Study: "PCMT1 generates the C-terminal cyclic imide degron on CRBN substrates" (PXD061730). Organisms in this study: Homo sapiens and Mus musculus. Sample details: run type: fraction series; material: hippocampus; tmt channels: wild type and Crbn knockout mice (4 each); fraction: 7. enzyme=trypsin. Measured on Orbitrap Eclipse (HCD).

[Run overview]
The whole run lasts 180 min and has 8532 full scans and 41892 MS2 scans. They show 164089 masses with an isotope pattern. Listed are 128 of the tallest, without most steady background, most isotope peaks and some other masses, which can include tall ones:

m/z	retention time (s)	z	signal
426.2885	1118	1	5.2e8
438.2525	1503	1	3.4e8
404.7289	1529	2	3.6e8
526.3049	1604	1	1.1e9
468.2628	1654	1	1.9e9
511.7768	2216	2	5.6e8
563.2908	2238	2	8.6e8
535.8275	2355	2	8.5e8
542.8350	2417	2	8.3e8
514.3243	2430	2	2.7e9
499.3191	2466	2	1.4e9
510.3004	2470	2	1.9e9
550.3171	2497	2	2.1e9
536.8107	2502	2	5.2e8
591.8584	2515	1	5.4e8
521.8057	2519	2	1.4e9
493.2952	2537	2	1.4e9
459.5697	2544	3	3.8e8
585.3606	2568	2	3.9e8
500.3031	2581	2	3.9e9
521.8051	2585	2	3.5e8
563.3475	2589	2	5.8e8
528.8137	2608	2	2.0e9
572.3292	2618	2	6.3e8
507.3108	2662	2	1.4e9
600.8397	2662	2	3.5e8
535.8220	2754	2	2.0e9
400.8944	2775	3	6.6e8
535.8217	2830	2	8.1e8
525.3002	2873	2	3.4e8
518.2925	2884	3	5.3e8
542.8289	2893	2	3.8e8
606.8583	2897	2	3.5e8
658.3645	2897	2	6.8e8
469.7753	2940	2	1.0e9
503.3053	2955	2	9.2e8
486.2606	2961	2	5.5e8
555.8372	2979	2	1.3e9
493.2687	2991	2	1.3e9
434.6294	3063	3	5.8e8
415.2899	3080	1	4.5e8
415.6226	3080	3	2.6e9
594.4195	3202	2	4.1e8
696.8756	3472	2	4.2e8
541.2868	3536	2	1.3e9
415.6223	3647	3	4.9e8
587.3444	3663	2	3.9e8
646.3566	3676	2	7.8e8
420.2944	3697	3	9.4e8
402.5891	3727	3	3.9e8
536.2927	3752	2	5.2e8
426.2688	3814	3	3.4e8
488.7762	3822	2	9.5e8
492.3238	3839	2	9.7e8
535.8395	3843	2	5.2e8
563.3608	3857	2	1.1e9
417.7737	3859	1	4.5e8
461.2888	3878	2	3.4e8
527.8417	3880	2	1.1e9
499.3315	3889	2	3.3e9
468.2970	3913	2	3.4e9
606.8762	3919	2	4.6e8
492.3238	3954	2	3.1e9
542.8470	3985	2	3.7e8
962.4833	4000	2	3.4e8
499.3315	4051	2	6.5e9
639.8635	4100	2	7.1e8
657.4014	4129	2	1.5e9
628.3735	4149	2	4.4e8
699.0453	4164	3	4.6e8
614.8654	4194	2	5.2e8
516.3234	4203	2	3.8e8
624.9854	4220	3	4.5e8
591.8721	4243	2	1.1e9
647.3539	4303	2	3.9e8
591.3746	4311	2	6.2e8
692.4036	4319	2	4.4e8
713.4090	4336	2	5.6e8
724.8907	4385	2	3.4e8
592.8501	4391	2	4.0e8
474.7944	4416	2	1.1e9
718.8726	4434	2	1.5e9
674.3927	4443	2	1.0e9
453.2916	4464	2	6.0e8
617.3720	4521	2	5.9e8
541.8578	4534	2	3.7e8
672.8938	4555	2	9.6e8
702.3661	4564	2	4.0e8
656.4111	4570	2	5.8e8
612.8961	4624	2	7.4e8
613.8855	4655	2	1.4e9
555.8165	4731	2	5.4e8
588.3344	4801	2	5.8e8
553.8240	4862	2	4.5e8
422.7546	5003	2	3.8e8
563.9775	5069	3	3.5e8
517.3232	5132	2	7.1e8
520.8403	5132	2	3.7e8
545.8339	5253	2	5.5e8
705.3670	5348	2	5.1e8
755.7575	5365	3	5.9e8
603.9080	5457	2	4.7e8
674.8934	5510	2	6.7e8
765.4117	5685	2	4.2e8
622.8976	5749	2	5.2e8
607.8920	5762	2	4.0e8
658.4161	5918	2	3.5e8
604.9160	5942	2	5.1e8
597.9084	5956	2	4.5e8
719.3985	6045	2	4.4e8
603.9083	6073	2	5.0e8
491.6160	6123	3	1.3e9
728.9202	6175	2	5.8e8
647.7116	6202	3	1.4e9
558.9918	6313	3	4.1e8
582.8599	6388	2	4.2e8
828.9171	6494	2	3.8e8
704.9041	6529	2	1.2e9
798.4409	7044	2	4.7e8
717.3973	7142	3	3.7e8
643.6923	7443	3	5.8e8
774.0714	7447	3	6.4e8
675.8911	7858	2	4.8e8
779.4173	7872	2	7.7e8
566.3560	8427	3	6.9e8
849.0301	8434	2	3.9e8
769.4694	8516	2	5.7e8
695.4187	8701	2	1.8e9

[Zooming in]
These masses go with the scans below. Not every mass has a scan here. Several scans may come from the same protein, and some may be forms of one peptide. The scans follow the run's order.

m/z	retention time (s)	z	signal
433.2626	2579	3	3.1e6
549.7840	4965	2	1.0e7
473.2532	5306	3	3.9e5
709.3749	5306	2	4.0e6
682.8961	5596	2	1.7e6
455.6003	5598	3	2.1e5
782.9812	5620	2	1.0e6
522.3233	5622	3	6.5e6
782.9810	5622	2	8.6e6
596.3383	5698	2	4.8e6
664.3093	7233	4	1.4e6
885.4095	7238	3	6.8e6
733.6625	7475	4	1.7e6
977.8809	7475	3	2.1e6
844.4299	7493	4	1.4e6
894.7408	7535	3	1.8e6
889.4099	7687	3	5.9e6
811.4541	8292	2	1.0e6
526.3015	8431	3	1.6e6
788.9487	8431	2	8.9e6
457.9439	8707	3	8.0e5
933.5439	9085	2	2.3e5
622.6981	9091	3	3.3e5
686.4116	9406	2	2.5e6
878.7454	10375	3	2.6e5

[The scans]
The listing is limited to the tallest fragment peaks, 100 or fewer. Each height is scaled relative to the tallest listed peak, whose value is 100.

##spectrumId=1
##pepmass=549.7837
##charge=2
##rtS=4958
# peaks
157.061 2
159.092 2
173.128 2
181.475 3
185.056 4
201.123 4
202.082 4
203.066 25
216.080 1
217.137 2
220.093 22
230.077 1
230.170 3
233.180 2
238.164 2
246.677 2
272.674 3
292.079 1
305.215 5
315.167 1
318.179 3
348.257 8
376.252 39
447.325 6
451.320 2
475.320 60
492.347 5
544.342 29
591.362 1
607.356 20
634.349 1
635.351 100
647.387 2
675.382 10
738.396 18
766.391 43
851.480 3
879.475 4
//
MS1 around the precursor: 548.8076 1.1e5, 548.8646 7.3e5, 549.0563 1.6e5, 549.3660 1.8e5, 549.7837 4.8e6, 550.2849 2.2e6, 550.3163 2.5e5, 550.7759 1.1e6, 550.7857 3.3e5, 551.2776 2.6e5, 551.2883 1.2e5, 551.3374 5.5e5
Likeliest peptide: (tmtpro)-AVC(cam)MLSN - 95%
Fragment annotation: 220.093 -> y2; 376.252 -> b1; 475.320 -> b2; 635.351 -> b3; 766.391 -> b4; 879.475 -> b5; 202.082 -> y2-H2O; 203.066 -> y2-NH3; 315.167 -> y3-H2O; 348.257 -> a1; 447.325 -> a2; 607.356 -> a3; 738.396 -> a4; 851.480 -> a5; 173.128 -> int(LS-CO); 201.123 -> int(LS); 292.079 -> int(C(cam)M); 305.215 -> intact tag

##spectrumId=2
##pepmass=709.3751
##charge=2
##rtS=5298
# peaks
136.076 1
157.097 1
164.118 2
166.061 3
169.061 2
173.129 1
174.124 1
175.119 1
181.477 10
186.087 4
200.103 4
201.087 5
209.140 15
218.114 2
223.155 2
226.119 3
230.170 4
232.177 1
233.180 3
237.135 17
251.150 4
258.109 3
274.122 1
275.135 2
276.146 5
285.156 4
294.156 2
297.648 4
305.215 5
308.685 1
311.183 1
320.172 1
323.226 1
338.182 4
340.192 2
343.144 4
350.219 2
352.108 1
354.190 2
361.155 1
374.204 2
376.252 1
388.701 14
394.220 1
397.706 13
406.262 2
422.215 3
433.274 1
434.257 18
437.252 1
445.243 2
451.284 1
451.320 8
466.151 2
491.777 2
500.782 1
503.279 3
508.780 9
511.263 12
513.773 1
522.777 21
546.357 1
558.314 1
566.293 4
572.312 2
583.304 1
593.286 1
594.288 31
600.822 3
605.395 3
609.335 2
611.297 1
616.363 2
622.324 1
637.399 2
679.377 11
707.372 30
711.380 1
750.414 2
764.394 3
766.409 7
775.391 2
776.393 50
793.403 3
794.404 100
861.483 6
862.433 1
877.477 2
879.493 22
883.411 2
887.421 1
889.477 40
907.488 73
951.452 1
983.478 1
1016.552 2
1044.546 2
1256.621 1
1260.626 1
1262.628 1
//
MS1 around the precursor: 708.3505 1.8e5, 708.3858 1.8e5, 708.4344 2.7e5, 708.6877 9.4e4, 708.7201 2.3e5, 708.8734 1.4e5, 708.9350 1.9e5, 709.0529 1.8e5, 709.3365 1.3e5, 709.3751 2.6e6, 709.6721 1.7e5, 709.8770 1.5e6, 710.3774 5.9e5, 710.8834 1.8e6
Likeliest peptide: (tmtpro)-EC(cam)ISIHVGQA - 99%
Fragment annotation: 218.114 -> y2; 275.135 -> y3; 374.204 -> y4; 511.263 -> y5; 711.380 -> y7; 434.257 -> b1; 594.288 -> b2; 707.372 -> b3; 794.404 -> b4; 907.488 -> b5; 1044.546 -> b6; 522.777 -> b6 2+; 572.312 -> b7 2+; 600.822 -> b8 2+; 200.103 -> y2-H2O; 201.087 -> y2-NH3; 258.109 -> y3-NH3; 776.393 -> b4-H2O; 889.477 -> b5-H2O; 513.773 -> b6-H2O 2+; 406.262 -> a1; 566.293 -> a2; 679.377 -> a3; 766.409 -> a4; 879.493 -> a5; 1016.552 -> a6; 157.097 -> int(VG); 186.087 -> int(GQ); 209.140 -> int(HV-CO); 223.155 -> int(IH-CO); 237.135 -> int(HV); 251.150 -> int(IH); 274.122 -> int(C(cam)I); 285.156 -> int(VGQ); 294.156 -> int(HVG); 320.172 -> int(SIH-H2O); 338.182 -> int(SIH); 343.144 -> int(C(cam)IS-H2O); 350.219 -> int(IHV); 361.155 -> int(C(cam)IS); 422.215 -> int(HVGQ); 437.252 -> int(SIHV); 305.215 -> intact tag

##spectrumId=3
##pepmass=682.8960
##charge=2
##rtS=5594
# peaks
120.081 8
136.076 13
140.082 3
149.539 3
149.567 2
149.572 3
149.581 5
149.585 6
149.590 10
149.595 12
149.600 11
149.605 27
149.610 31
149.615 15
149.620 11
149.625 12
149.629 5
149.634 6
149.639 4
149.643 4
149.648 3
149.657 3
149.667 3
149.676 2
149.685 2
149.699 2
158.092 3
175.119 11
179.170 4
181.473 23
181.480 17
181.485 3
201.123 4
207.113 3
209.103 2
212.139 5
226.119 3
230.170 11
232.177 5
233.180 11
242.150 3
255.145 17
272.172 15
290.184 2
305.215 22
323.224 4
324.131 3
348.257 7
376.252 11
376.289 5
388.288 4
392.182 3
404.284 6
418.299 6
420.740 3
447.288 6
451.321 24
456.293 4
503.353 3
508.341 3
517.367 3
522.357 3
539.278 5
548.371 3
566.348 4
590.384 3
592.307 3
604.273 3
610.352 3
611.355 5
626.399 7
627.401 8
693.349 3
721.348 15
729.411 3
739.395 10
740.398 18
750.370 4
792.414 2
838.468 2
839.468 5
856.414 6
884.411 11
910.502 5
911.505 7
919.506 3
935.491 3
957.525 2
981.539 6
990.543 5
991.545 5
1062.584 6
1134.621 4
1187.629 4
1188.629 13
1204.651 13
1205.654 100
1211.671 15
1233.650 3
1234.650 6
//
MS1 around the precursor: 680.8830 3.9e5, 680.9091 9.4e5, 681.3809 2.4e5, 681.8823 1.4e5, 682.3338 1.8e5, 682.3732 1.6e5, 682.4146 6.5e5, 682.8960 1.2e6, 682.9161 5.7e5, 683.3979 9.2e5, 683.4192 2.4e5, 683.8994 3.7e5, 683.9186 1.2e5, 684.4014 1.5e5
Likeliest peptide: (tmtpro)-AAYQ(deam)VAALPR - 90%
Fragment annotation: 175.119 -> y1; 272.172 -> y2; 456.293 -> y4; 626.399 -> y6; 376.252 -> b1; 447.288 -> b2; 610.352 -> b3; 739.395 -> b4; 838.468 -> b5; 158.092 -> y1-NH3; 255.145 -> y2-NH3; 348.257 -> a1; 136.076 -> immonium Y; 305.215 -> intact tag

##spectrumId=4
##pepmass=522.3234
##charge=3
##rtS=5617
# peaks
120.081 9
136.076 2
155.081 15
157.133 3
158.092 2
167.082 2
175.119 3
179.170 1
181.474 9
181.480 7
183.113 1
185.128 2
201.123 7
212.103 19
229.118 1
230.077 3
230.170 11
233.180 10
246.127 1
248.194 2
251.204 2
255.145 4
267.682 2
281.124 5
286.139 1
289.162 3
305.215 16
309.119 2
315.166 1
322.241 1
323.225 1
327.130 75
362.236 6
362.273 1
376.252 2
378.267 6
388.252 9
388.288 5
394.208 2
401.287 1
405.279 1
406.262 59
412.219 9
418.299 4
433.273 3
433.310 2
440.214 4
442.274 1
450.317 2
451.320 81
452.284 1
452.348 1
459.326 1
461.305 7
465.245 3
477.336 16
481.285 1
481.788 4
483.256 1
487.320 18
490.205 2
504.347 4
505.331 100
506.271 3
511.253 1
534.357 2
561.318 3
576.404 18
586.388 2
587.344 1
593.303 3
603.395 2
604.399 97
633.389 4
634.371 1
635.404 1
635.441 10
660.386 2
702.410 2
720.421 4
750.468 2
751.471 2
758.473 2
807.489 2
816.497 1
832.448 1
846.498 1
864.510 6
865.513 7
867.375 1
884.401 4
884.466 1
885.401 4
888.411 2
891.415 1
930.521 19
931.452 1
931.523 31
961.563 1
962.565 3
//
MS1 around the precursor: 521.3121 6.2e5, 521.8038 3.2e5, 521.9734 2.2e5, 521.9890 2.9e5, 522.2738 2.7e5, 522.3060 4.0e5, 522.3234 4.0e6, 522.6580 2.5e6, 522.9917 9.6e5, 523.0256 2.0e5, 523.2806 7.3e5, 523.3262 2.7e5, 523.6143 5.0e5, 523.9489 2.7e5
Likeliest peptide: (tmtpro)-TVVPGGDLAK(tmtpro) - 99%
Fragment annotation: 451.320 -> y1; 635.441 -> y3; 750.468 -> y4; 807.489 -> y5; 864.510 -> y6; 961.563 -> y7; 481.285 -> y7 2+; 406.262 -> b1; 505.331 -> b2; 604.399 -> b3; 758.473 -> b5; 930.521 -> b7; 433.310 -> y1-H2O; 504.347 -> y2-H2O; 846.498 -> y6-H2O; 487.320 -> b2-H2O; 586.388 -> b3-H2O; 378.267 -> a1; 477.336 -> a2; 576.404 -> a3; 155.081 -> int(PG); 157.133 -> int(LA-CO); 185.128 -> int(LA); 201.123 -> int(DL-CO); 212.103 -> int(PGG); 229.118 -> int(DL); 230.077 -> int(GGD); 286.139 -> int(GDL); 327.130 -> int(PGGD); 440.214 -> int(PGGDL); 511.253 -> int(PGGDLA); 305.215 -> intact tag

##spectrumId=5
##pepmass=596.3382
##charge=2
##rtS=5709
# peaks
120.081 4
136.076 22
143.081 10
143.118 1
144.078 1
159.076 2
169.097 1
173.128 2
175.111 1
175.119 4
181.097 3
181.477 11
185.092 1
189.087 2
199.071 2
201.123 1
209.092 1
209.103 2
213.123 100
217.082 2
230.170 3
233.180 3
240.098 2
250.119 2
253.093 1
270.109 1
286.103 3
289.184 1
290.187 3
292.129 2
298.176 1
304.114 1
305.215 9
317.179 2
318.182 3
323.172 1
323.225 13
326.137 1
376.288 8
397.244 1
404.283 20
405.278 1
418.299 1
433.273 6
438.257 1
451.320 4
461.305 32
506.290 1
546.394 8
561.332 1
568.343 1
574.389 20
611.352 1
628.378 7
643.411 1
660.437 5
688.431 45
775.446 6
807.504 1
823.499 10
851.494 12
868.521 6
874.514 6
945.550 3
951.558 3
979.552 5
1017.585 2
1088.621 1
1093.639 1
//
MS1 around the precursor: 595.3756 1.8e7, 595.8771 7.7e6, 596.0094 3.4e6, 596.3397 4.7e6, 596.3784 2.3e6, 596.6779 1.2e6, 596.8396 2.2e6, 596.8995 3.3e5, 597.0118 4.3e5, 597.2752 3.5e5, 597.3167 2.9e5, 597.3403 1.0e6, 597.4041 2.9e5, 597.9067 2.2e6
Likeliest peptide: (tmtpro)-VGINYQPP - 95%
Fragment annotation: 213.123 -> y2; 404.283 -> b1; 461.305 -> b2; 574.389 -> b3; 688.431 -> b4; 851.494 -> b5; 979.552 -> b6; 323.172 -> y3-H2O; 376.288 -> a1; 546.394 -> a3; 660.437 -> a4; 823.499 -> a5; 951.558 -> a6; 292.129 -> int(YQ); 136.076 -> immonium Y; 305.215 -> intact tag

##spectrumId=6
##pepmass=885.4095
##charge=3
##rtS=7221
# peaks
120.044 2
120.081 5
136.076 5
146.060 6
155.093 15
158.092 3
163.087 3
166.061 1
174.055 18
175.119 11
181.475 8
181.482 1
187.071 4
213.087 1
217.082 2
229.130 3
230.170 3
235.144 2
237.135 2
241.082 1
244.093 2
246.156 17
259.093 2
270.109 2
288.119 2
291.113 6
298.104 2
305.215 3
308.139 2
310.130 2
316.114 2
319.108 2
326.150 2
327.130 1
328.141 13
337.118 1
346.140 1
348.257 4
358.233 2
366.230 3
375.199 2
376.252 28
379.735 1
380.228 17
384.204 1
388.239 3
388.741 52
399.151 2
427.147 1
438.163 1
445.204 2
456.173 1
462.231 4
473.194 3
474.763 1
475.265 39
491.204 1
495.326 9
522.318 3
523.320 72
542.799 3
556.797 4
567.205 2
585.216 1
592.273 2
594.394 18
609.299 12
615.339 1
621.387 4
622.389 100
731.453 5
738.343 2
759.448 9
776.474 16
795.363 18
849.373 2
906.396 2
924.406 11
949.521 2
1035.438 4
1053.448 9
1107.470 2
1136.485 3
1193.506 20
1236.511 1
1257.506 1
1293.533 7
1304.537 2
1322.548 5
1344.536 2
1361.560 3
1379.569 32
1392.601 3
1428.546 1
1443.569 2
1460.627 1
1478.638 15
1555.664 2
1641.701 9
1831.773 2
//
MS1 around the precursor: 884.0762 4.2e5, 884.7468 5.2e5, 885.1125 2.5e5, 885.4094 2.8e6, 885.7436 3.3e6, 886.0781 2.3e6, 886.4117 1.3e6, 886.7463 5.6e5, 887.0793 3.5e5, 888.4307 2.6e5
Likeliest peptide: (tmtpro)-AFVHW(kyn)YVGEGM(ox)EEGEFSEAR - 90%
Fragment annotation: 175.119 -> y1; 246.156 -> y2; 375.199 -> y3; 462.231 -> y4; 609.299 -> y5; 738.343 -> y6; 795.363 -> y7; 924.406 -> y8; 1053.448 -> y9; 1257.506 -> y11; 1443.569 -> y13; 376.252 -> b1; 523.320 -> b2; 622.389 -> b3; 759.448 -> b4; 380.228 -> b4 2+; 949.521 -> b5; 475.265 -> b5 2+; 556.797 -> b6 2+; 158.092 -> y1-NH3; 229.130 -> y2-NH3; 445.204 -> y4-NH3; 592.273 -> y5-NH3; 906.396 -> y8-H2O; 1035.438 -> y9-H2O; 1136.485 -> y10-CH4SO; 1193.506 -> y11-CH4SO; 1322.548 -> y12-CH4SO; 1379.569 -> y13-CH4SO; 1478.638 -> y14-CH4SO; 1641.701 -> y15-CH4SO; 1831.773 -> y16-CH4SO; 348.257 -> a1; 495.326 -> a2; 594.394 -> a3; 731.453 -> a4; 187.071 -> int(GE); 217.082 -> int(SE); 237.135 -> int(VH); 241.082 -> int(EE-H2O); 244.093 -> int(GEG); 259.093 -> int(EE); 270.109 -> int(SEA-H2O); 288.119 -> int(SEA); 298.104 -> int(EEG-H2O); 316.114 -> int(EEG); 328.141 -> int(HW(kyn)); 384.204 -> int(FVH); 491.204 -> int(HW(kyn)Y); 120.081 -> immonium F; 136.076 -> immonium Y; 305.215 -> intact tag

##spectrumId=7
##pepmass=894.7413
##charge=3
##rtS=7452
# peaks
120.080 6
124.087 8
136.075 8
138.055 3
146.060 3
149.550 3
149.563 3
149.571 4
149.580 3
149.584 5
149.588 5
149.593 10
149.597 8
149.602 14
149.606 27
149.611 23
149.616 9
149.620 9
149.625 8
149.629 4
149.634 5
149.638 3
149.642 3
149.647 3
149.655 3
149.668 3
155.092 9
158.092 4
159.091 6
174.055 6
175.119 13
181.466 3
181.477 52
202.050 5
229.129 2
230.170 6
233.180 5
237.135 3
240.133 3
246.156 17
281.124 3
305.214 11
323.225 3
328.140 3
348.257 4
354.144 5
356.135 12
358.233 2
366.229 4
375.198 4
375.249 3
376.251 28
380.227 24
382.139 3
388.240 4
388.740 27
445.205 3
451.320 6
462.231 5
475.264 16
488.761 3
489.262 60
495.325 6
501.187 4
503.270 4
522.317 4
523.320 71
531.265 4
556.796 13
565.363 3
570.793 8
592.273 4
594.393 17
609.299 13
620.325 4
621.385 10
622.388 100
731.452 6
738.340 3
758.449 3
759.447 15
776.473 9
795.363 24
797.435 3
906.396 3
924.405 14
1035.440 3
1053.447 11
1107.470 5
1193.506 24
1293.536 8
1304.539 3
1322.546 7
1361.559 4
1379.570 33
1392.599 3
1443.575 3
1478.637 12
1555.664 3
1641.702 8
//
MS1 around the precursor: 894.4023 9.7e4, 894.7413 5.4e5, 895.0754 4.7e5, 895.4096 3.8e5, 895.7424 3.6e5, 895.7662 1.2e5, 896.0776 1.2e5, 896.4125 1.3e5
Relative to scan 6, this peptide measures about 28.00 Da heavier. Shared peaks include that scan's y3, y4, y5, y6, y7, y8, y9 and y13. Moved by the same mass, divided by the ion's charge: that scan's b5 2+ to 489.262, b6 2+ to 570.793.
Likeliest peptide: (tmtpro)-AFVHW(diox)YVGEGM(ox)EEGEFSEAR - 90%
Fragment annotation: 175.119 -> y1; 246.156 -> y2; 375.198 -> y3; 462.231 -> y4; 609.299 -> y5; 738.340 -> y6; 795.363 -> y7; 924.405 -> y8; 1053.447 -> y9; 1443.575 -> y13; 376.251 -> b1; 523.320 -> b2; 622.388 -> b3; 759.447 -> b4; 380.227 -> b4 2+; 489.262 -> b5 2+; 570.793 -> b6 2+; 620.325 -> b7 2+; 158.092 -> y1-NH3; 229.129 -> y2-NH3; 445.205 -> y4-NH3; 592.273 -> y5-NH3; 906.396 -> y8-H2O; 1035.440 -> y9-H2O; 1193.506 -> y11-CH4SO; 1322.546 -> y12-CH4SO; 1379.570 -> y13-CH4SO; 1478.637 -> y14-CH4SO; 1641.702 -> y15-CH4SO; 348.257 -> a1; 495.325 -> a2; 594.393 -> a3; 731.452 -> a4; 237.135 -> int(VH); 328.140 -> int(HW(diox)-CO); 354.144 -> int(W(diox)Y-CO); 356.135 -> int(HW(diox)); 382.139 -> int(W(diox)Y); 120.080 -> immonium F; 136.075 -> immonium Y; 159.091 -> immonium W; 305.214 -> intact tag

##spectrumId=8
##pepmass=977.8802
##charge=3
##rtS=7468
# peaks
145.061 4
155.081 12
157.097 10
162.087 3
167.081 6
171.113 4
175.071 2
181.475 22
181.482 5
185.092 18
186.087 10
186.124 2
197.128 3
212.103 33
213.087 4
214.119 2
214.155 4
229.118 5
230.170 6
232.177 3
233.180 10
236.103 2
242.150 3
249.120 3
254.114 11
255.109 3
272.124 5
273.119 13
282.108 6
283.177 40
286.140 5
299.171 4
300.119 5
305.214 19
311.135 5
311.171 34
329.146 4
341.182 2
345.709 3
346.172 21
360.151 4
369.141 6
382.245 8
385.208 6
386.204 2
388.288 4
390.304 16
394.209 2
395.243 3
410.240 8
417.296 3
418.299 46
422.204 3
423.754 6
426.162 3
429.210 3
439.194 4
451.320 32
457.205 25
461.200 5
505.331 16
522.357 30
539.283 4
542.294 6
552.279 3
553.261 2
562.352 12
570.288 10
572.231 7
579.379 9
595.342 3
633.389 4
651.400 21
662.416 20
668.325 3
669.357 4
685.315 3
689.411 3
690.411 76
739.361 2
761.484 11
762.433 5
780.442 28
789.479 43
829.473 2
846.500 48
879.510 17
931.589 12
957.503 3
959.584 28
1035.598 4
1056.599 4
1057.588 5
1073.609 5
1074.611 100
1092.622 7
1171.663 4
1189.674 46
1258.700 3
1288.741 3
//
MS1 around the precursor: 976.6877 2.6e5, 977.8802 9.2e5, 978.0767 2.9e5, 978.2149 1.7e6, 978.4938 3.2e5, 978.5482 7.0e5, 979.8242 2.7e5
Likeliest peptide: (tmtpro)-ISGQVGLDPSSGQLVPGGVVEEAK(tmtpro) - 99%
Fragment annotation: 451.320 -> y1; 522.357 -> y2; 651.400 -> y3; 780.442 -> y4; 879.510 -> y5; 1035.598 -> y7; 1092.622 -> y8; 1189.674 -> y9; 595.342 -> y9 2+; 1288.741 -> y10; 418.299 -> b1; 505.331 -> b2; 562.352 -> b3; 690.411 -> b4; 789.479 -> b5; 846.500 -> b6; 959.584 -> b7; 1074.611 -> b8; 1171.663 -> b9; 1258.700 -> b10; 633.389 -> y3-H2O; 762.433 -> y4-H2O; 829.473 -> b6-NH3; 1056.599 -> b8-H2O; 1057.588 -> b8-NH3; 390.304 -> a1; 662.416 -> a4; 761.484 -> a5; 931.589 -> a7; 145.061 -> int(SG); 155.081 -> int(PG); 157.097 -> int(VG); 167.081 -> int(PS-H2O); 171.113 -> int(GL); 175.071 -> int(SS); 185.092 -> int(PS); 186.087 -> int(GQ); 197.128 -> int(VP); 212.103 -> int(PGG); 213.087 -> int(DP); 214.119 -> int(GGV); 214.155 -> int(QL-CO); 229.118 -> int(LD); 242.150 -> int(QL); 254.114 -> int(PSS-H2O); 255.109 -> int(SGQ-H2O); 272.124 -> int(PSS); 273.119 -> int(SGQ); 282.108 -> int(DPS-H2O); 286.140 -> int(GLD); 299.171 -> int(GQL); 300.119 -> int(DPS); 311.171 -> int(VPGG); 329.146 -> int(PSSG); 360.151 -> int(SSGQ); 385.208 -> int(VGLD); 386.204 -> int(SGQL); 410.240 -> int(PGGVV); 457.205 -> int(PSSGQ); 539.283 -> int(PGGVVE); 570.288 -> int(PSSGQL); 305.214 -> intact tag

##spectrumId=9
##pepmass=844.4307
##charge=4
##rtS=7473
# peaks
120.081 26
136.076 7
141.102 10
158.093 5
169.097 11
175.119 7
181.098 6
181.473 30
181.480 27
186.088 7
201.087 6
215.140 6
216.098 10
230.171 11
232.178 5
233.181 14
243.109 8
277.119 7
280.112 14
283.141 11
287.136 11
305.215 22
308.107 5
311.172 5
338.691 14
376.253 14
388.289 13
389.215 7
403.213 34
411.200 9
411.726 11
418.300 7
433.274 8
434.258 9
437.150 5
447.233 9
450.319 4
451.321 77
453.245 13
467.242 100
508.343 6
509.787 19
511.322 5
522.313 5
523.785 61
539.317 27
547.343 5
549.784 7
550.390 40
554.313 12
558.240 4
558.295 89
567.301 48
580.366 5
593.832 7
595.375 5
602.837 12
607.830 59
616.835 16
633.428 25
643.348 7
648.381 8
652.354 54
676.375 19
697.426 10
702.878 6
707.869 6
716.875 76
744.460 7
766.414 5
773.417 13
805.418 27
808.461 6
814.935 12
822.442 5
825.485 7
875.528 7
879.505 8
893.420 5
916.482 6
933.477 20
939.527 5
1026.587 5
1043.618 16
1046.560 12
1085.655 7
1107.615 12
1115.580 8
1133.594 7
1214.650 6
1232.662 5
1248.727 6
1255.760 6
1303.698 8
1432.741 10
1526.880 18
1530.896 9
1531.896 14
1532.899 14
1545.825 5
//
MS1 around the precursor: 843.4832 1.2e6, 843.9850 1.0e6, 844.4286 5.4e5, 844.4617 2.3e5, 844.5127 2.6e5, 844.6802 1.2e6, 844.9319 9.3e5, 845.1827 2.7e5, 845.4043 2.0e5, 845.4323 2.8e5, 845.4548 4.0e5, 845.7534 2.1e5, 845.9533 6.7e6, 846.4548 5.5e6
Likeliest peptide: (tmtpro)-AYHEQLSVAEITNAC(cam)FEPANQM(ox)VK(tmtpro) - 99%
Fragment annotation: 451.321 -> y1; 550.390 -> y2; 697.426 -> y3; 825.485 -> y4; 939.527 -> y5; 1107.615 -> y7; 554.313 -> y7 2+; 376.253 -> b1; 539.317 -> b2; 676.375 -> b3; 338.691 -> b3 2+; 805.418 -> b4; 403.213 -> b4 2+; 933.477 -> b5; 467.242 -> b5 2+; 1046.560 -> b6; 523.785 -> b6 2+; 1133.594 -> b7; 567.301 -> b7 2+; 1232.662 -> b8; 616.835 -> b8 2+; 1303.698 -> b9; 652.354 -> b9 2+; 1432.741 -> b10; 716.875 -> b10 2+; 1545.825 -> b11; 773.417 -> b11 2+; 916.482 -> b14 2+; 633.428 -> y3-CH4SO; 808.461 -> y4-NH3; 875.528 -> y5-CH4SO; 1043.618 -> y7-CH4SO; 522.313 -> y7-CH4SO 2+; 1115.580 -> b7-H2O; 558.295 -> b7-H2O 2+; 1214.650 -> b8-H2O; 607.830 -> b8-H2O 2+; 643.348 -> b9-H2O 2+; 707.869 -> b10-H2O 2+; 814.935 -> b12-H2O 2+; 511.322 -> a2; 648.381 -> a3; 141.102 -> int(PA-CO); 158.093 -> int(NA-CO); 169.097 -> int(PA); 186.088 -> int(NA); 201.087 -> int(AE); 215.140 -> int(IT); 216.098 -> int(TN); 243.109 -> int(NQ); 277.119 -> int(FE); 280.112 -> int(C(cam)F-CO); 283.141 -> int(PAN); 287.136 -> int(TNA); 308.107 -> int(C(cam)F); 411.200 -> int(PANQ); 437.150 -> int(C(cam)FE); 120.081 -> immonium F; 136.076 -> immonium Y; 305.215 -> intact tag

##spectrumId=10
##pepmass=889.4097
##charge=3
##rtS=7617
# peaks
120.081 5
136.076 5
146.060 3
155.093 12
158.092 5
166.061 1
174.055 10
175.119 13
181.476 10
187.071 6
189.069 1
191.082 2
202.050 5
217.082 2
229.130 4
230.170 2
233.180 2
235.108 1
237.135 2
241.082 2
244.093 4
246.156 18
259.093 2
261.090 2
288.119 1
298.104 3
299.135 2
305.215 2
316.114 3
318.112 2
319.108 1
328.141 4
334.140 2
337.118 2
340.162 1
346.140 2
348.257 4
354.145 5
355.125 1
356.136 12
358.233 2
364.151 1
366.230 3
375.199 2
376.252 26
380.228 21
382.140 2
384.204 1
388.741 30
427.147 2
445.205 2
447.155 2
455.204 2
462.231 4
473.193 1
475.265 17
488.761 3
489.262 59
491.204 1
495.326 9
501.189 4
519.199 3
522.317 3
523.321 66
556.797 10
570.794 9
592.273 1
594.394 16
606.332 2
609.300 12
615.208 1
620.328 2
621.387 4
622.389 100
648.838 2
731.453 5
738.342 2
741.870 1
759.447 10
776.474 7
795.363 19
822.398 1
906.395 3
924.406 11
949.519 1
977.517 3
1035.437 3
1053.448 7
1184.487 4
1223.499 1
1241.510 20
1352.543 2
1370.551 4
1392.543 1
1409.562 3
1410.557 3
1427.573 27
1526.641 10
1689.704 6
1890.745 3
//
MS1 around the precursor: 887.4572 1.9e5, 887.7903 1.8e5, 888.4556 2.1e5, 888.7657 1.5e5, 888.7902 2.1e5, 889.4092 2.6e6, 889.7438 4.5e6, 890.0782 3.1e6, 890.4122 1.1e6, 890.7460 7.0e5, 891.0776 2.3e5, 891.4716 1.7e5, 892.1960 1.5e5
Compared with scan 7, this peptide measures about 15.99 Da lighter. Shared peaks include scan 7's y2, y3, y4, y5, y6, y7, y8 and y9. Shifted by that mass: that scan's y13 to 1427.573.
Likeliest peptide: (tmtpro)-AFVHW(diox)YVGEGMEEGEFSEAR - 90%
Fragment annotation: 175.119 -> y1; 246.156 -> y2; 375.199 -> y3; 462.231 -> y4; 609.300 -> y5; 738.342 -> y6; 795.363 -> y7; 924.406 -> y8; 1053.448 -> y9; 1184.487 -> y10; 1241.510 -> y11; 1370.551 -> y12; 1427.573 -> y13; 1526.641 -> y14; 1689.704 -> y15; 376.252 -> b1; 523.321 -> b2; 622.389 -> b3; 759.447 -> b4; 380.228 -> b4 2+; 977.517 -> b5; 489.262 -> b5 2+; 570.794 -> b6 2+; 620.328 -> b7 2+; 648.838 -> b8 2+; 741.870 -> b10 2+; 158.092 -> y1-NH3; 229.130 -> y2-NH3; 445.205 -> y4-NH3; 592.273 -> y5-NH3; 906.395 -> y8-H2O; 1035.437 -> y9-H2O; 1223.499 -> y11-H2O; 1352.543 -> y12-H2O; 1409.562 -> y13-H2O; 1410.557 -> y13-NH3; 1890.745 -> y16-NH3; 348.257 -> a1; 495.326 -> a2; 594.394 -> a3; 731.453 -> a4; 949.519 -> a5; 187.071 -> int(GE); 189.069 -> int(GM); 217.082 -> int(SE); 235.108 -> int(FS); 237.135 -> int(VH); 241.082 -> int(EE-H2O); 244.093 -> int(GEG); 259.093 -> int(EE); 261.090 -> int(ME); 288.119 -> int(SEA); 298.104 -> int(EEG-H2O); 316.114 -> int(EEG); 318.112 -> int(EGM); 328.141 -> int(HW(diox)-CO); 334.140 -> int(GEF); 346.140 -> int(EFS-H2O); 354.145 -> int(W(diox)Y-CO); 356.136 -> int(HW(diox)); 364.151 -> int(EFS); 382.140 -> int(W(diox)Y); 384.204 -> int(FVH); 447.155 -> int(EGME); 455.204 -> int(VHW(diox)); 519.199 -> int(HW(diox)Y); 120.081 -> immonium F; 136.076 -> immonium Y; 305.215 -> intact tag

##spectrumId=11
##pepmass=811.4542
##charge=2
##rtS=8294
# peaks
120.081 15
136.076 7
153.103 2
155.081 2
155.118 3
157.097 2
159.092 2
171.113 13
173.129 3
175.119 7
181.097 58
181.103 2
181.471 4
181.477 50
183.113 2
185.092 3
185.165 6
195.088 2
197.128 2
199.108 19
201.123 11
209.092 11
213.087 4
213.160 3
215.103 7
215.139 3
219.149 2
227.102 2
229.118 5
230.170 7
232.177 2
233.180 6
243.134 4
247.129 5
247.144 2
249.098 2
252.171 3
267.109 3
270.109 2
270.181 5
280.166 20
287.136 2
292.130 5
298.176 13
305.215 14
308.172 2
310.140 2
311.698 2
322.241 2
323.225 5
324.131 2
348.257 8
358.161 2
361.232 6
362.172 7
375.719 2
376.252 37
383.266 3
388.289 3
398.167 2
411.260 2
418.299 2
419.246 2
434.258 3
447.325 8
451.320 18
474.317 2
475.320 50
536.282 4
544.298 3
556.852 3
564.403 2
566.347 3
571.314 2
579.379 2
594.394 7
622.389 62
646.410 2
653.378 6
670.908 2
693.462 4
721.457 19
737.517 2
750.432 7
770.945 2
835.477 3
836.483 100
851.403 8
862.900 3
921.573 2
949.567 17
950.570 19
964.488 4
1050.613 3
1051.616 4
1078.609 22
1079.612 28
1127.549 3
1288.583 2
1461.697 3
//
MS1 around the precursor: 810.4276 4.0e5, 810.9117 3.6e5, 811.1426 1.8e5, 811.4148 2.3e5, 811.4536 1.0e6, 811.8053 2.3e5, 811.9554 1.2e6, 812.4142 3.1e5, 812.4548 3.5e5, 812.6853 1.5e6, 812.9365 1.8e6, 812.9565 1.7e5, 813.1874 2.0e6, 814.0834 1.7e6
Likeliest peptide: (tmtpro)-AVFVDLEPTVID - 99%
Fragment annotation: 247.129 -> y2; 544.298 -> y5; 376.252 -> b1; 475.320 -> b2; 622.389 -> b3; 721.457 -> b4; 836.483 -> b5; 949.567 -> b6; 1078.609 -> b7; 229.118 -> y2-H2O; 348.257 -> a1; 447.325 -> a2; 594.394 -> a3; 693.462 -> a4; 921.573 -> a6; 1050.613 -> a7; 171.113 -> int(PT-CO); 173.129 -> int(TV-CO); 181.097 -> int(PT-H2O); 183.113 -> int(TV-H2O); 185.165 -> int(VI-CO); 199.108 -> int(PT); 201.123 -> int(TV); 209.092 -> int(EP-H2O); 213.160 -> int(VI); 215.103 -> int(VD); 215.139 -> int(LE-CO); 219.149 -> int(VF-CO); 227.102 -> int(EP); 243.134 -> int(LE); 247.144 -> int(VF); 280.166 -> int(PTV-H2O); 298.176 -> int(PTV); 358.161 -> int(DLE); 362.172 -> int(FVD); 411.260 -> int(PTVI); 120.081 -> immonium F; 305.215 -> intact tag; 950.570 -> b6 13C; 1079.612 -> b7 13C

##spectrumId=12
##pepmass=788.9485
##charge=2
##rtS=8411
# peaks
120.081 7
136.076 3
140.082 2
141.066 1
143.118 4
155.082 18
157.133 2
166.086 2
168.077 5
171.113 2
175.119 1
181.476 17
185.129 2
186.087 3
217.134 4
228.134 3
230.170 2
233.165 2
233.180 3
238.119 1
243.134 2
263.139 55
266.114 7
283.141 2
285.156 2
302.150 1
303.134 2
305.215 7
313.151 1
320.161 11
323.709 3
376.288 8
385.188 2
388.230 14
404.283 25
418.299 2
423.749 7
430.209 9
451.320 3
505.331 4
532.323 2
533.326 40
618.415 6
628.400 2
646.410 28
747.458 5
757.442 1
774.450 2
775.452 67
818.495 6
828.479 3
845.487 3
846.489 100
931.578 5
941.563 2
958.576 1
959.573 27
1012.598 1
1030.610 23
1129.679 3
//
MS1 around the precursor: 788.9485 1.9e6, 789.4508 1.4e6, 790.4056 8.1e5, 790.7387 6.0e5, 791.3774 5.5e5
Likeliest peptide: (tmtpro)-VEIEAIAVQGPF - 99%
Fragment annotation: 166.086 -> y1; 263.139 -> y2; 320.161 -> y3; 404.283 -> b1; 533.326 -> b2; 646.410 -> b3; 775.452 -> b4; 846.489 -> b5; 959.573 -> b6; 1030.610 -> b7; 1129.679 -> b8; 302.150 -> y3-H2O; 430.209 -> y4-H2O; 628.400 -> b3-H2O; 757.442 -> b4-H2O; 828.479 -> b5-H2O; 941.563 -> b6-H2O; 1012.598 -> b7-H2O; 376.288 -> a1; 505.331 -> a2; 618.415 -> a3; 747.458 -> a4; 818.495 -> a5; 931.578 -> a6; 143.118 -> int(AV-CO); 155.082 -> int(GP); 157.133 -> int(AI-CO); 171.113 -> int(AV); 185.129 -> int(AI); 186.087 -> int(QG); 228.134 -> int(VQ); 243.134 -> int(EI); 283.141 -> int(QGP); 285.156 -> int(VQG); 120.081 -> immonium F; 305.215 -> intact tag

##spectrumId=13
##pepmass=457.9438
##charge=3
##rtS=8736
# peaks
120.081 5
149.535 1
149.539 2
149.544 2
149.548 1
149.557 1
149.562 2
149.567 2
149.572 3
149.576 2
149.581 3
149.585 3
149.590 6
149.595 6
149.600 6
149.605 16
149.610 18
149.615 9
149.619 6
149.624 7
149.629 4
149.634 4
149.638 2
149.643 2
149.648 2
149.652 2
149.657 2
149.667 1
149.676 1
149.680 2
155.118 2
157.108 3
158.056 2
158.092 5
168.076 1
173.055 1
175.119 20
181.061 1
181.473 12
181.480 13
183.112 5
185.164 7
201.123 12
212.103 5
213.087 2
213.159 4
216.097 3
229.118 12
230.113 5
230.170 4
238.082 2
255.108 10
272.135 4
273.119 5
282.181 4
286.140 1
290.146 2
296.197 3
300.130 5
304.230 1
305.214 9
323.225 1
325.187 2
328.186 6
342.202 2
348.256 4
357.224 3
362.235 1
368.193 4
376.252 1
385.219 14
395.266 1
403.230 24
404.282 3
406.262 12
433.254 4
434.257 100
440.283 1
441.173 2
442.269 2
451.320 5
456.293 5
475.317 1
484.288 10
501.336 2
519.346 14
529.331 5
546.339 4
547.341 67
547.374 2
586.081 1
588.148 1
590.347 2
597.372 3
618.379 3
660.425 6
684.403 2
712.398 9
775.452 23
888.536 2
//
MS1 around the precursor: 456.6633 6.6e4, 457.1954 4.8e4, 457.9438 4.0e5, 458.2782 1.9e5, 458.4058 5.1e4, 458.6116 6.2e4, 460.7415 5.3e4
Likeliest peptide: not identified

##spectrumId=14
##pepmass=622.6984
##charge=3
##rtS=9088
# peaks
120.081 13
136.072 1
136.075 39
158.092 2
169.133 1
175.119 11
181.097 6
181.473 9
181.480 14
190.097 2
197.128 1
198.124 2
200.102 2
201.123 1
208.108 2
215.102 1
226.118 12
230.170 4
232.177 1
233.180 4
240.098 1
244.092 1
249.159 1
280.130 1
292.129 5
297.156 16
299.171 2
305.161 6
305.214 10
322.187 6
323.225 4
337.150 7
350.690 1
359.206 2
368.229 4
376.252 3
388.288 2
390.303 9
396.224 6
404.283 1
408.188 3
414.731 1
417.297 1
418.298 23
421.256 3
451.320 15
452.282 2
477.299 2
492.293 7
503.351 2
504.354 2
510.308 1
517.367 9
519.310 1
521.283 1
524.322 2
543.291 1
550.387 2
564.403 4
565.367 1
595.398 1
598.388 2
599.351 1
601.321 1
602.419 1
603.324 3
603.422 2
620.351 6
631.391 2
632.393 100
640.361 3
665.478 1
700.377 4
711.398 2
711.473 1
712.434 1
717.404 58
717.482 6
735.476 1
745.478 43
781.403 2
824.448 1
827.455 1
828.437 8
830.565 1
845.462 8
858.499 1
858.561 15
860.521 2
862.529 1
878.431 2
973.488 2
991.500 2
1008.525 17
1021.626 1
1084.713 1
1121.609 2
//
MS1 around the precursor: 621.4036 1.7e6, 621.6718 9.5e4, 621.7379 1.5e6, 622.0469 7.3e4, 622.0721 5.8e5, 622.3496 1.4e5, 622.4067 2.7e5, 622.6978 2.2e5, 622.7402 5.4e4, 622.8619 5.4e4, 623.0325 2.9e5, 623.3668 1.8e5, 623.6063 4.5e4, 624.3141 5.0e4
Likeliest peptide: (tmtpro)-IVDIIYQPQAVFR - 99%
Fragment annotation: 175.119 -> y1; 322.187 -> y2; 421.256 -> y3; 492.293 -> y4; 620.351 -> y5; 717.404 -> y6; 359.206 -> y6 2+; 845.462 -> y7; 1008.525 -> y8; 1121.609 -> y9; 418.298 -> b1; 517.367 -> b2; 632.393 -> b3; 745.478 -> b4; 858.561 -> b5; 1021.626 -> b6; 158.092 -> y1-NH3; 305.161 -> y2-NH3; 603.324 -> y5-NH3; 700.377 -> y6-NH3; 350.690 -> y6-NH3 2+; 828.437 -> y7-NH3; 991.500 -> y8-NH3; 390.303 -> a1; 717.482 -> a4; 830.565 -> a5; 198.124 -> int(QP-CO); 200.102 -> int(QA); 215.102 -> int(VD); 226.118 -> int(QP); 292.129 -> int(YQ); 297.156 -> int(PQA); 299.171 -> int(QAV); 396.224 -> int(PQAV); 543.291 -> int(PQAVF); 120.081 -> immonium F; 136.075 -> immonium Y; 305.214 -> intact tag

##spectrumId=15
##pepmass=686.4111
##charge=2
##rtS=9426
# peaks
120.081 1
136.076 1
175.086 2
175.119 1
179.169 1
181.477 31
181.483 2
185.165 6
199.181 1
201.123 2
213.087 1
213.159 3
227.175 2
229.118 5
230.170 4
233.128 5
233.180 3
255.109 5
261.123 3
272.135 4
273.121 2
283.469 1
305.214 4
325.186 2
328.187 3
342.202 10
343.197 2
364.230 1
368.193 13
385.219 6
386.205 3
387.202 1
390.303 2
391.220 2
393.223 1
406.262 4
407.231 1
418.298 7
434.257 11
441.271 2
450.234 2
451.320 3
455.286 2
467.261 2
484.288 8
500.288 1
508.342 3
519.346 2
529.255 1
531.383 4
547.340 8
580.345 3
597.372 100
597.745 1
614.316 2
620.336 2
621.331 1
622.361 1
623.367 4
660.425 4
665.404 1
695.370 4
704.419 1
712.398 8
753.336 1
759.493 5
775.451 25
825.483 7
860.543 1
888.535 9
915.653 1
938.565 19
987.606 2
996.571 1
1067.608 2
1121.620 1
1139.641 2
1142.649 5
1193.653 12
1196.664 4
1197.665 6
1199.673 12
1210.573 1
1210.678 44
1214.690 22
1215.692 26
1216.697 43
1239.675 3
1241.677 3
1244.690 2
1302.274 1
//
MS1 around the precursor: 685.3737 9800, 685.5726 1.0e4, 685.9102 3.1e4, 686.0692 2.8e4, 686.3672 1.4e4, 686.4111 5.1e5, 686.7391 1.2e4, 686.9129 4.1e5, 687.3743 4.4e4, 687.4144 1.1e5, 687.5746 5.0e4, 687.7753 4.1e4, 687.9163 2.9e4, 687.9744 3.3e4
Likeliest peptide: (tmtpro)-EIIDLVLD(-h2o)R - 90%
Fragment annotation: 175.119 -> y1; 272.135 -> y2; 385.219 -> y3; 484.288 -> y4; 597.372 -> y5; 712.398 -> y6; 825.483 -> y7; 938.565 -> y8; 434.257 -> b1; 547.340 -> b2; 660.425 -> b3; 775.451 -> b4; 888.535 -> b5; 987.606 -> b6; 255.109 -> y2-NH3; 368.193 -> y3-NH3; 467.261 -> y4-NH3; 580.345 -> y5-NH3; 695.370 -> y6-NH3; 406.262 -> a1; 519.346 -> a2; 860.543 -> a5; 185.165 -> int(LV-CO); 199.181 -> int(II-CO); 201.123 -> int(ID-CO); 213.159 -> int(LV); 227.175 -> int(II); 229.118 -> int(ID); 328.187 -> int(DLV); 342.202 -> int(IID); 441.271 -> int(IDLV); 455.286 -> int(IIDL); 305.214 -> intact tag

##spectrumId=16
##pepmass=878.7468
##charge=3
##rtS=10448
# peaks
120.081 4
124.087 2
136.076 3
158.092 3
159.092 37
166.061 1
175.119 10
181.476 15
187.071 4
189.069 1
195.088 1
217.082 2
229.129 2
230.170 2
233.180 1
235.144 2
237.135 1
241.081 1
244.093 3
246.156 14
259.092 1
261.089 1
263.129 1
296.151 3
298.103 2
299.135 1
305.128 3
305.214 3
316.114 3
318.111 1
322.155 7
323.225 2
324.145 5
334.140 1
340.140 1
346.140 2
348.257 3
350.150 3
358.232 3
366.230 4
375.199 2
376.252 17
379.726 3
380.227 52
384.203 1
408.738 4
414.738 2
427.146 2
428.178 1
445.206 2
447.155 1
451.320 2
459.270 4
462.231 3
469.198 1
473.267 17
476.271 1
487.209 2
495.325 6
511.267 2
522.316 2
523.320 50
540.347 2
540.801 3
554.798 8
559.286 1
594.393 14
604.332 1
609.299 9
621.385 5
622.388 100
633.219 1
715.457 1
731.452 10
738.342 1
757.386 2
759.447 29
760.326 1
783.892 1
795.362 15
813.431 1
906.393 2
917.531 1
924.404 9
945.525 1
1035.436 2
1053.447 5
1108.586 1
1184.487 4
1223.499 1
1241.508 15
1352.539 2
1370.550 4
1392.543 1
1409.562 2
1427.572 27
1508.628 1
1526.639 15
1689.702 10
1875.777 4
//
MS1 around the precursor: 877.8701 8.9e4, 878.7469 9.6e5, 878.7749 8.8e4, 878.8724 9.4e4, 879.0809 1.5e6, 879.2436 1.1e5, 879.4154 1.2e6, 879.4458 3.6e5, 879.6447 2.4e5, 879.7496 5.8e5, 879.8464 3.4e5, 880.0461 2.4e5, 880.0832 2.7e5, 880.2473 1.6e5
Against scan 10, this peptide measures about 31.99 Da lighter. Shared peaks include scan 10's y8, y9, y10, y11, y12, y13, y14 and y15. Shifted by that mass, divided by the ion's charge: scan 10's b5 to 945.525, b5 2+ to 473.267, b6 2+ to 554.798, b7 2+ to 604.332.
Likeliest peptide: (tmtpro)-AFVHWYVGEGMEEGEFSEAR - 99%
Fragment annotation: 175.119 -> y1; 246.156 -> y2; 375.199 -> y3; 462.231 -> y4; 609.299 -> y5; 738.342 -> y6; 795.362 -> y7; 924.404 -> y8; 1053.447 -> y9; 1184.487 -> y10; 1241.508 -> y11; 1370.550 -> y12; 1427.572 -> y13; 1526.639 -> y14; 1689.702 -> y15; 1875.777 -> y16; 376.252 -> b1; 523.320 -> b2; 622.388 -> b3; 759.447 -> b4; 380.227 -> b4 2+; 945.525 -> b5; 473.267 -> b5 2+; 1108.586 -> b6; 554.798 -> b6 2+; 604.332 -> b7 2+; 158.092 -> y1-NH3; 229.129 -> y2-NH3; 445.206 -> y4-NH3; 296.151 -> y5-H2O 2+; 906.393 -> y8-H2O; 1035.436 -> y9-H2O; 1223.499 -> y11-H2O; 1352.539 -> y12-H2O; 1409.562 -> y13-H2O; 1508.628 -> y14-H2O; 348.257 -> a1; 495.325 -> a2; 594.393 -> a3; 731.452 -> a4; 917.531 -> a5; 187.071 -> int(GE); 189.069 -> int(GM); 217.082 -> int(SE); 237.135 -> int(VH); 241.081 -> int(EE-H2O); 244.093 -> int(GEG); 259.092 -> int(EE); 261.089 -> int(ME); 298.103 -> int(EEG-H2O); 316.114 -> int(EEG); 318.111 -> int(EGM); 322.155 -> int(WY-CO); 324.145 -> int(HW); 334.140 -> int(GEF); 350.150 -> int(WY); 384.203 -> int(FVH); 447.155 -> int(EGME); 487.209 -> int(HWY); 120.081 -> immonium F; 136.076 -> immonium Y; 159.092 -> immonium W; 305.214 -> intact tag

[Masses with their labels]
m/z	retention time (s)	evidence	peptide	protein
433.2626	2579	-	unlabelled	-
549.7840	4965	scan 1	(tmtpro)-AVC(cam)MLSN	Tuba1a (or a close relative)
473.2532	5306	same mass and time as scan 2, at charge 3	(tmtpro)-EC(cam)ISIHVGQA	Tuba1a (or a close relative)
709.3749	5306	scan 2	(tmtpro)-EC(cam)ISIHVGQA	Tuba1a (or a close relative)
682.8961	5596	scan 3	(tmtpro)-AAYQ(deam)VAALPR	Rida
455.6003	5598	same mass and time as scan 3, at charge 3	(tmtpro)-AAYQ(deam)VAALPR	Rida
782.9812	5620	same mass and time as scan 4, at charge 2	(tmtpro)-TVVPGGDLAK(tmtpro)	Tuba1a (or a close relative)
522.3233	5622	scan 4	(tmtpro)-TVVPGGDLAK(tmtpro)	Tuba1a (or a close relative)
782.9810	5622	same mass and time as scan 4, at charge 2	(tmtpro)-TVVPGGDLAK(tmtpro)	Tuba1a (or a close relative)
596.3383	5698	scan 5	(tmtpro)-VGINYQPP	Tuba1a (or a close relative)
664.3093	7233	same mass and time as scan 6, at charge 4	(tmtpro)-AFVHW(kyn)YVGEGM(ox)EEGEFSEAR	Tuba1a (or a close relative)
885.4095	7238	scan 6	(tmtpro)-AFVHW(kyn)YVGEGM(ox)EEGEFSEAR	Tuba1a (or a close relative)
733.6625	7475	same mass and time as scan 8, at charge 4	(tmtpro)-ISGQVGLDPSSGQLVPGGVVEEAK(tmtpro)	Rida
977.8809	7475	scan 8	(tmtpro)-ISGQVGLDPSSGQLVPGGVVEEAK(tmtpro)	Rida
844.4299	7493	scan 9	(tmtpro)-AYHEQLSVAEITNAC(cam)FEPANQM(ox)VK(tmtpro)	Tuba1a (or a close relative)
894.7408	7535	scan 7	(tmtpro)-AFVHW(diox)YVGEGM(ox)EEGEFSEAR	Tuba1a (or a close relative)
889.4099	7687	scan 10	(tmtpro)-AFVHW(diox)YVGEGMEEGEFSEAR	Tuba1a (or a close relative)
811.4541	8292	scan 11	(tmtpro)-AVFVDLEPTVID	Tuba1a (or a close relative)
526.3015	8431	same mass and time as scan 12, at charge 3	(tmtpro)-VEIEAIAVQGPF	Rida
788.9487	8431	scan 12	(tmtpro)-VEIEAIAVQGPF	Rida
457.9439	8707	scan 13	unlabelled	-
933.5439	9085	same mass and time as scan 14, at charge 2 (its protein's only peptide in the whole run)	(tmtpro)-IVDIIYQPQAVFR	Nle1 (rests on one peptide)
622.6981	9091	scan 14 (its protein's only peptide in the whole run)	(tmtpro)-IVDIIYQPQAVFR	Nle1 (rests on one peptide)
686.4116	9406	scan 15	(tmtpro)-EIIDLVLD(-h2o)R	Tuba1a (or a close relative)
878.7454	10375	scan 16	(tmtpro)-AFVHWYVGEGMEEGEFSEAR	Tuba1a (or a close relative)

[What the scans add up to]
- Scans 1, 2, 4, 5, 6, 7, 9, 10, 11, 15 and 16: 8 peptides of Tubulin alpha-1A chain (Tuba1a, P68369). These scans cover residues 3-12, 65-76, 113-121, 281-304, 353-370, 374-380 and 403-422 of its 451 residues. Each could also come from a close relative.
- Scans 3, 8 and 12: 3 peptides of 2-iminobutanoate/2-iminopropanoate deaminase (Rida, P52760). These scans cover residues 33-56, 108-117 and 121-132 of its 135 residues.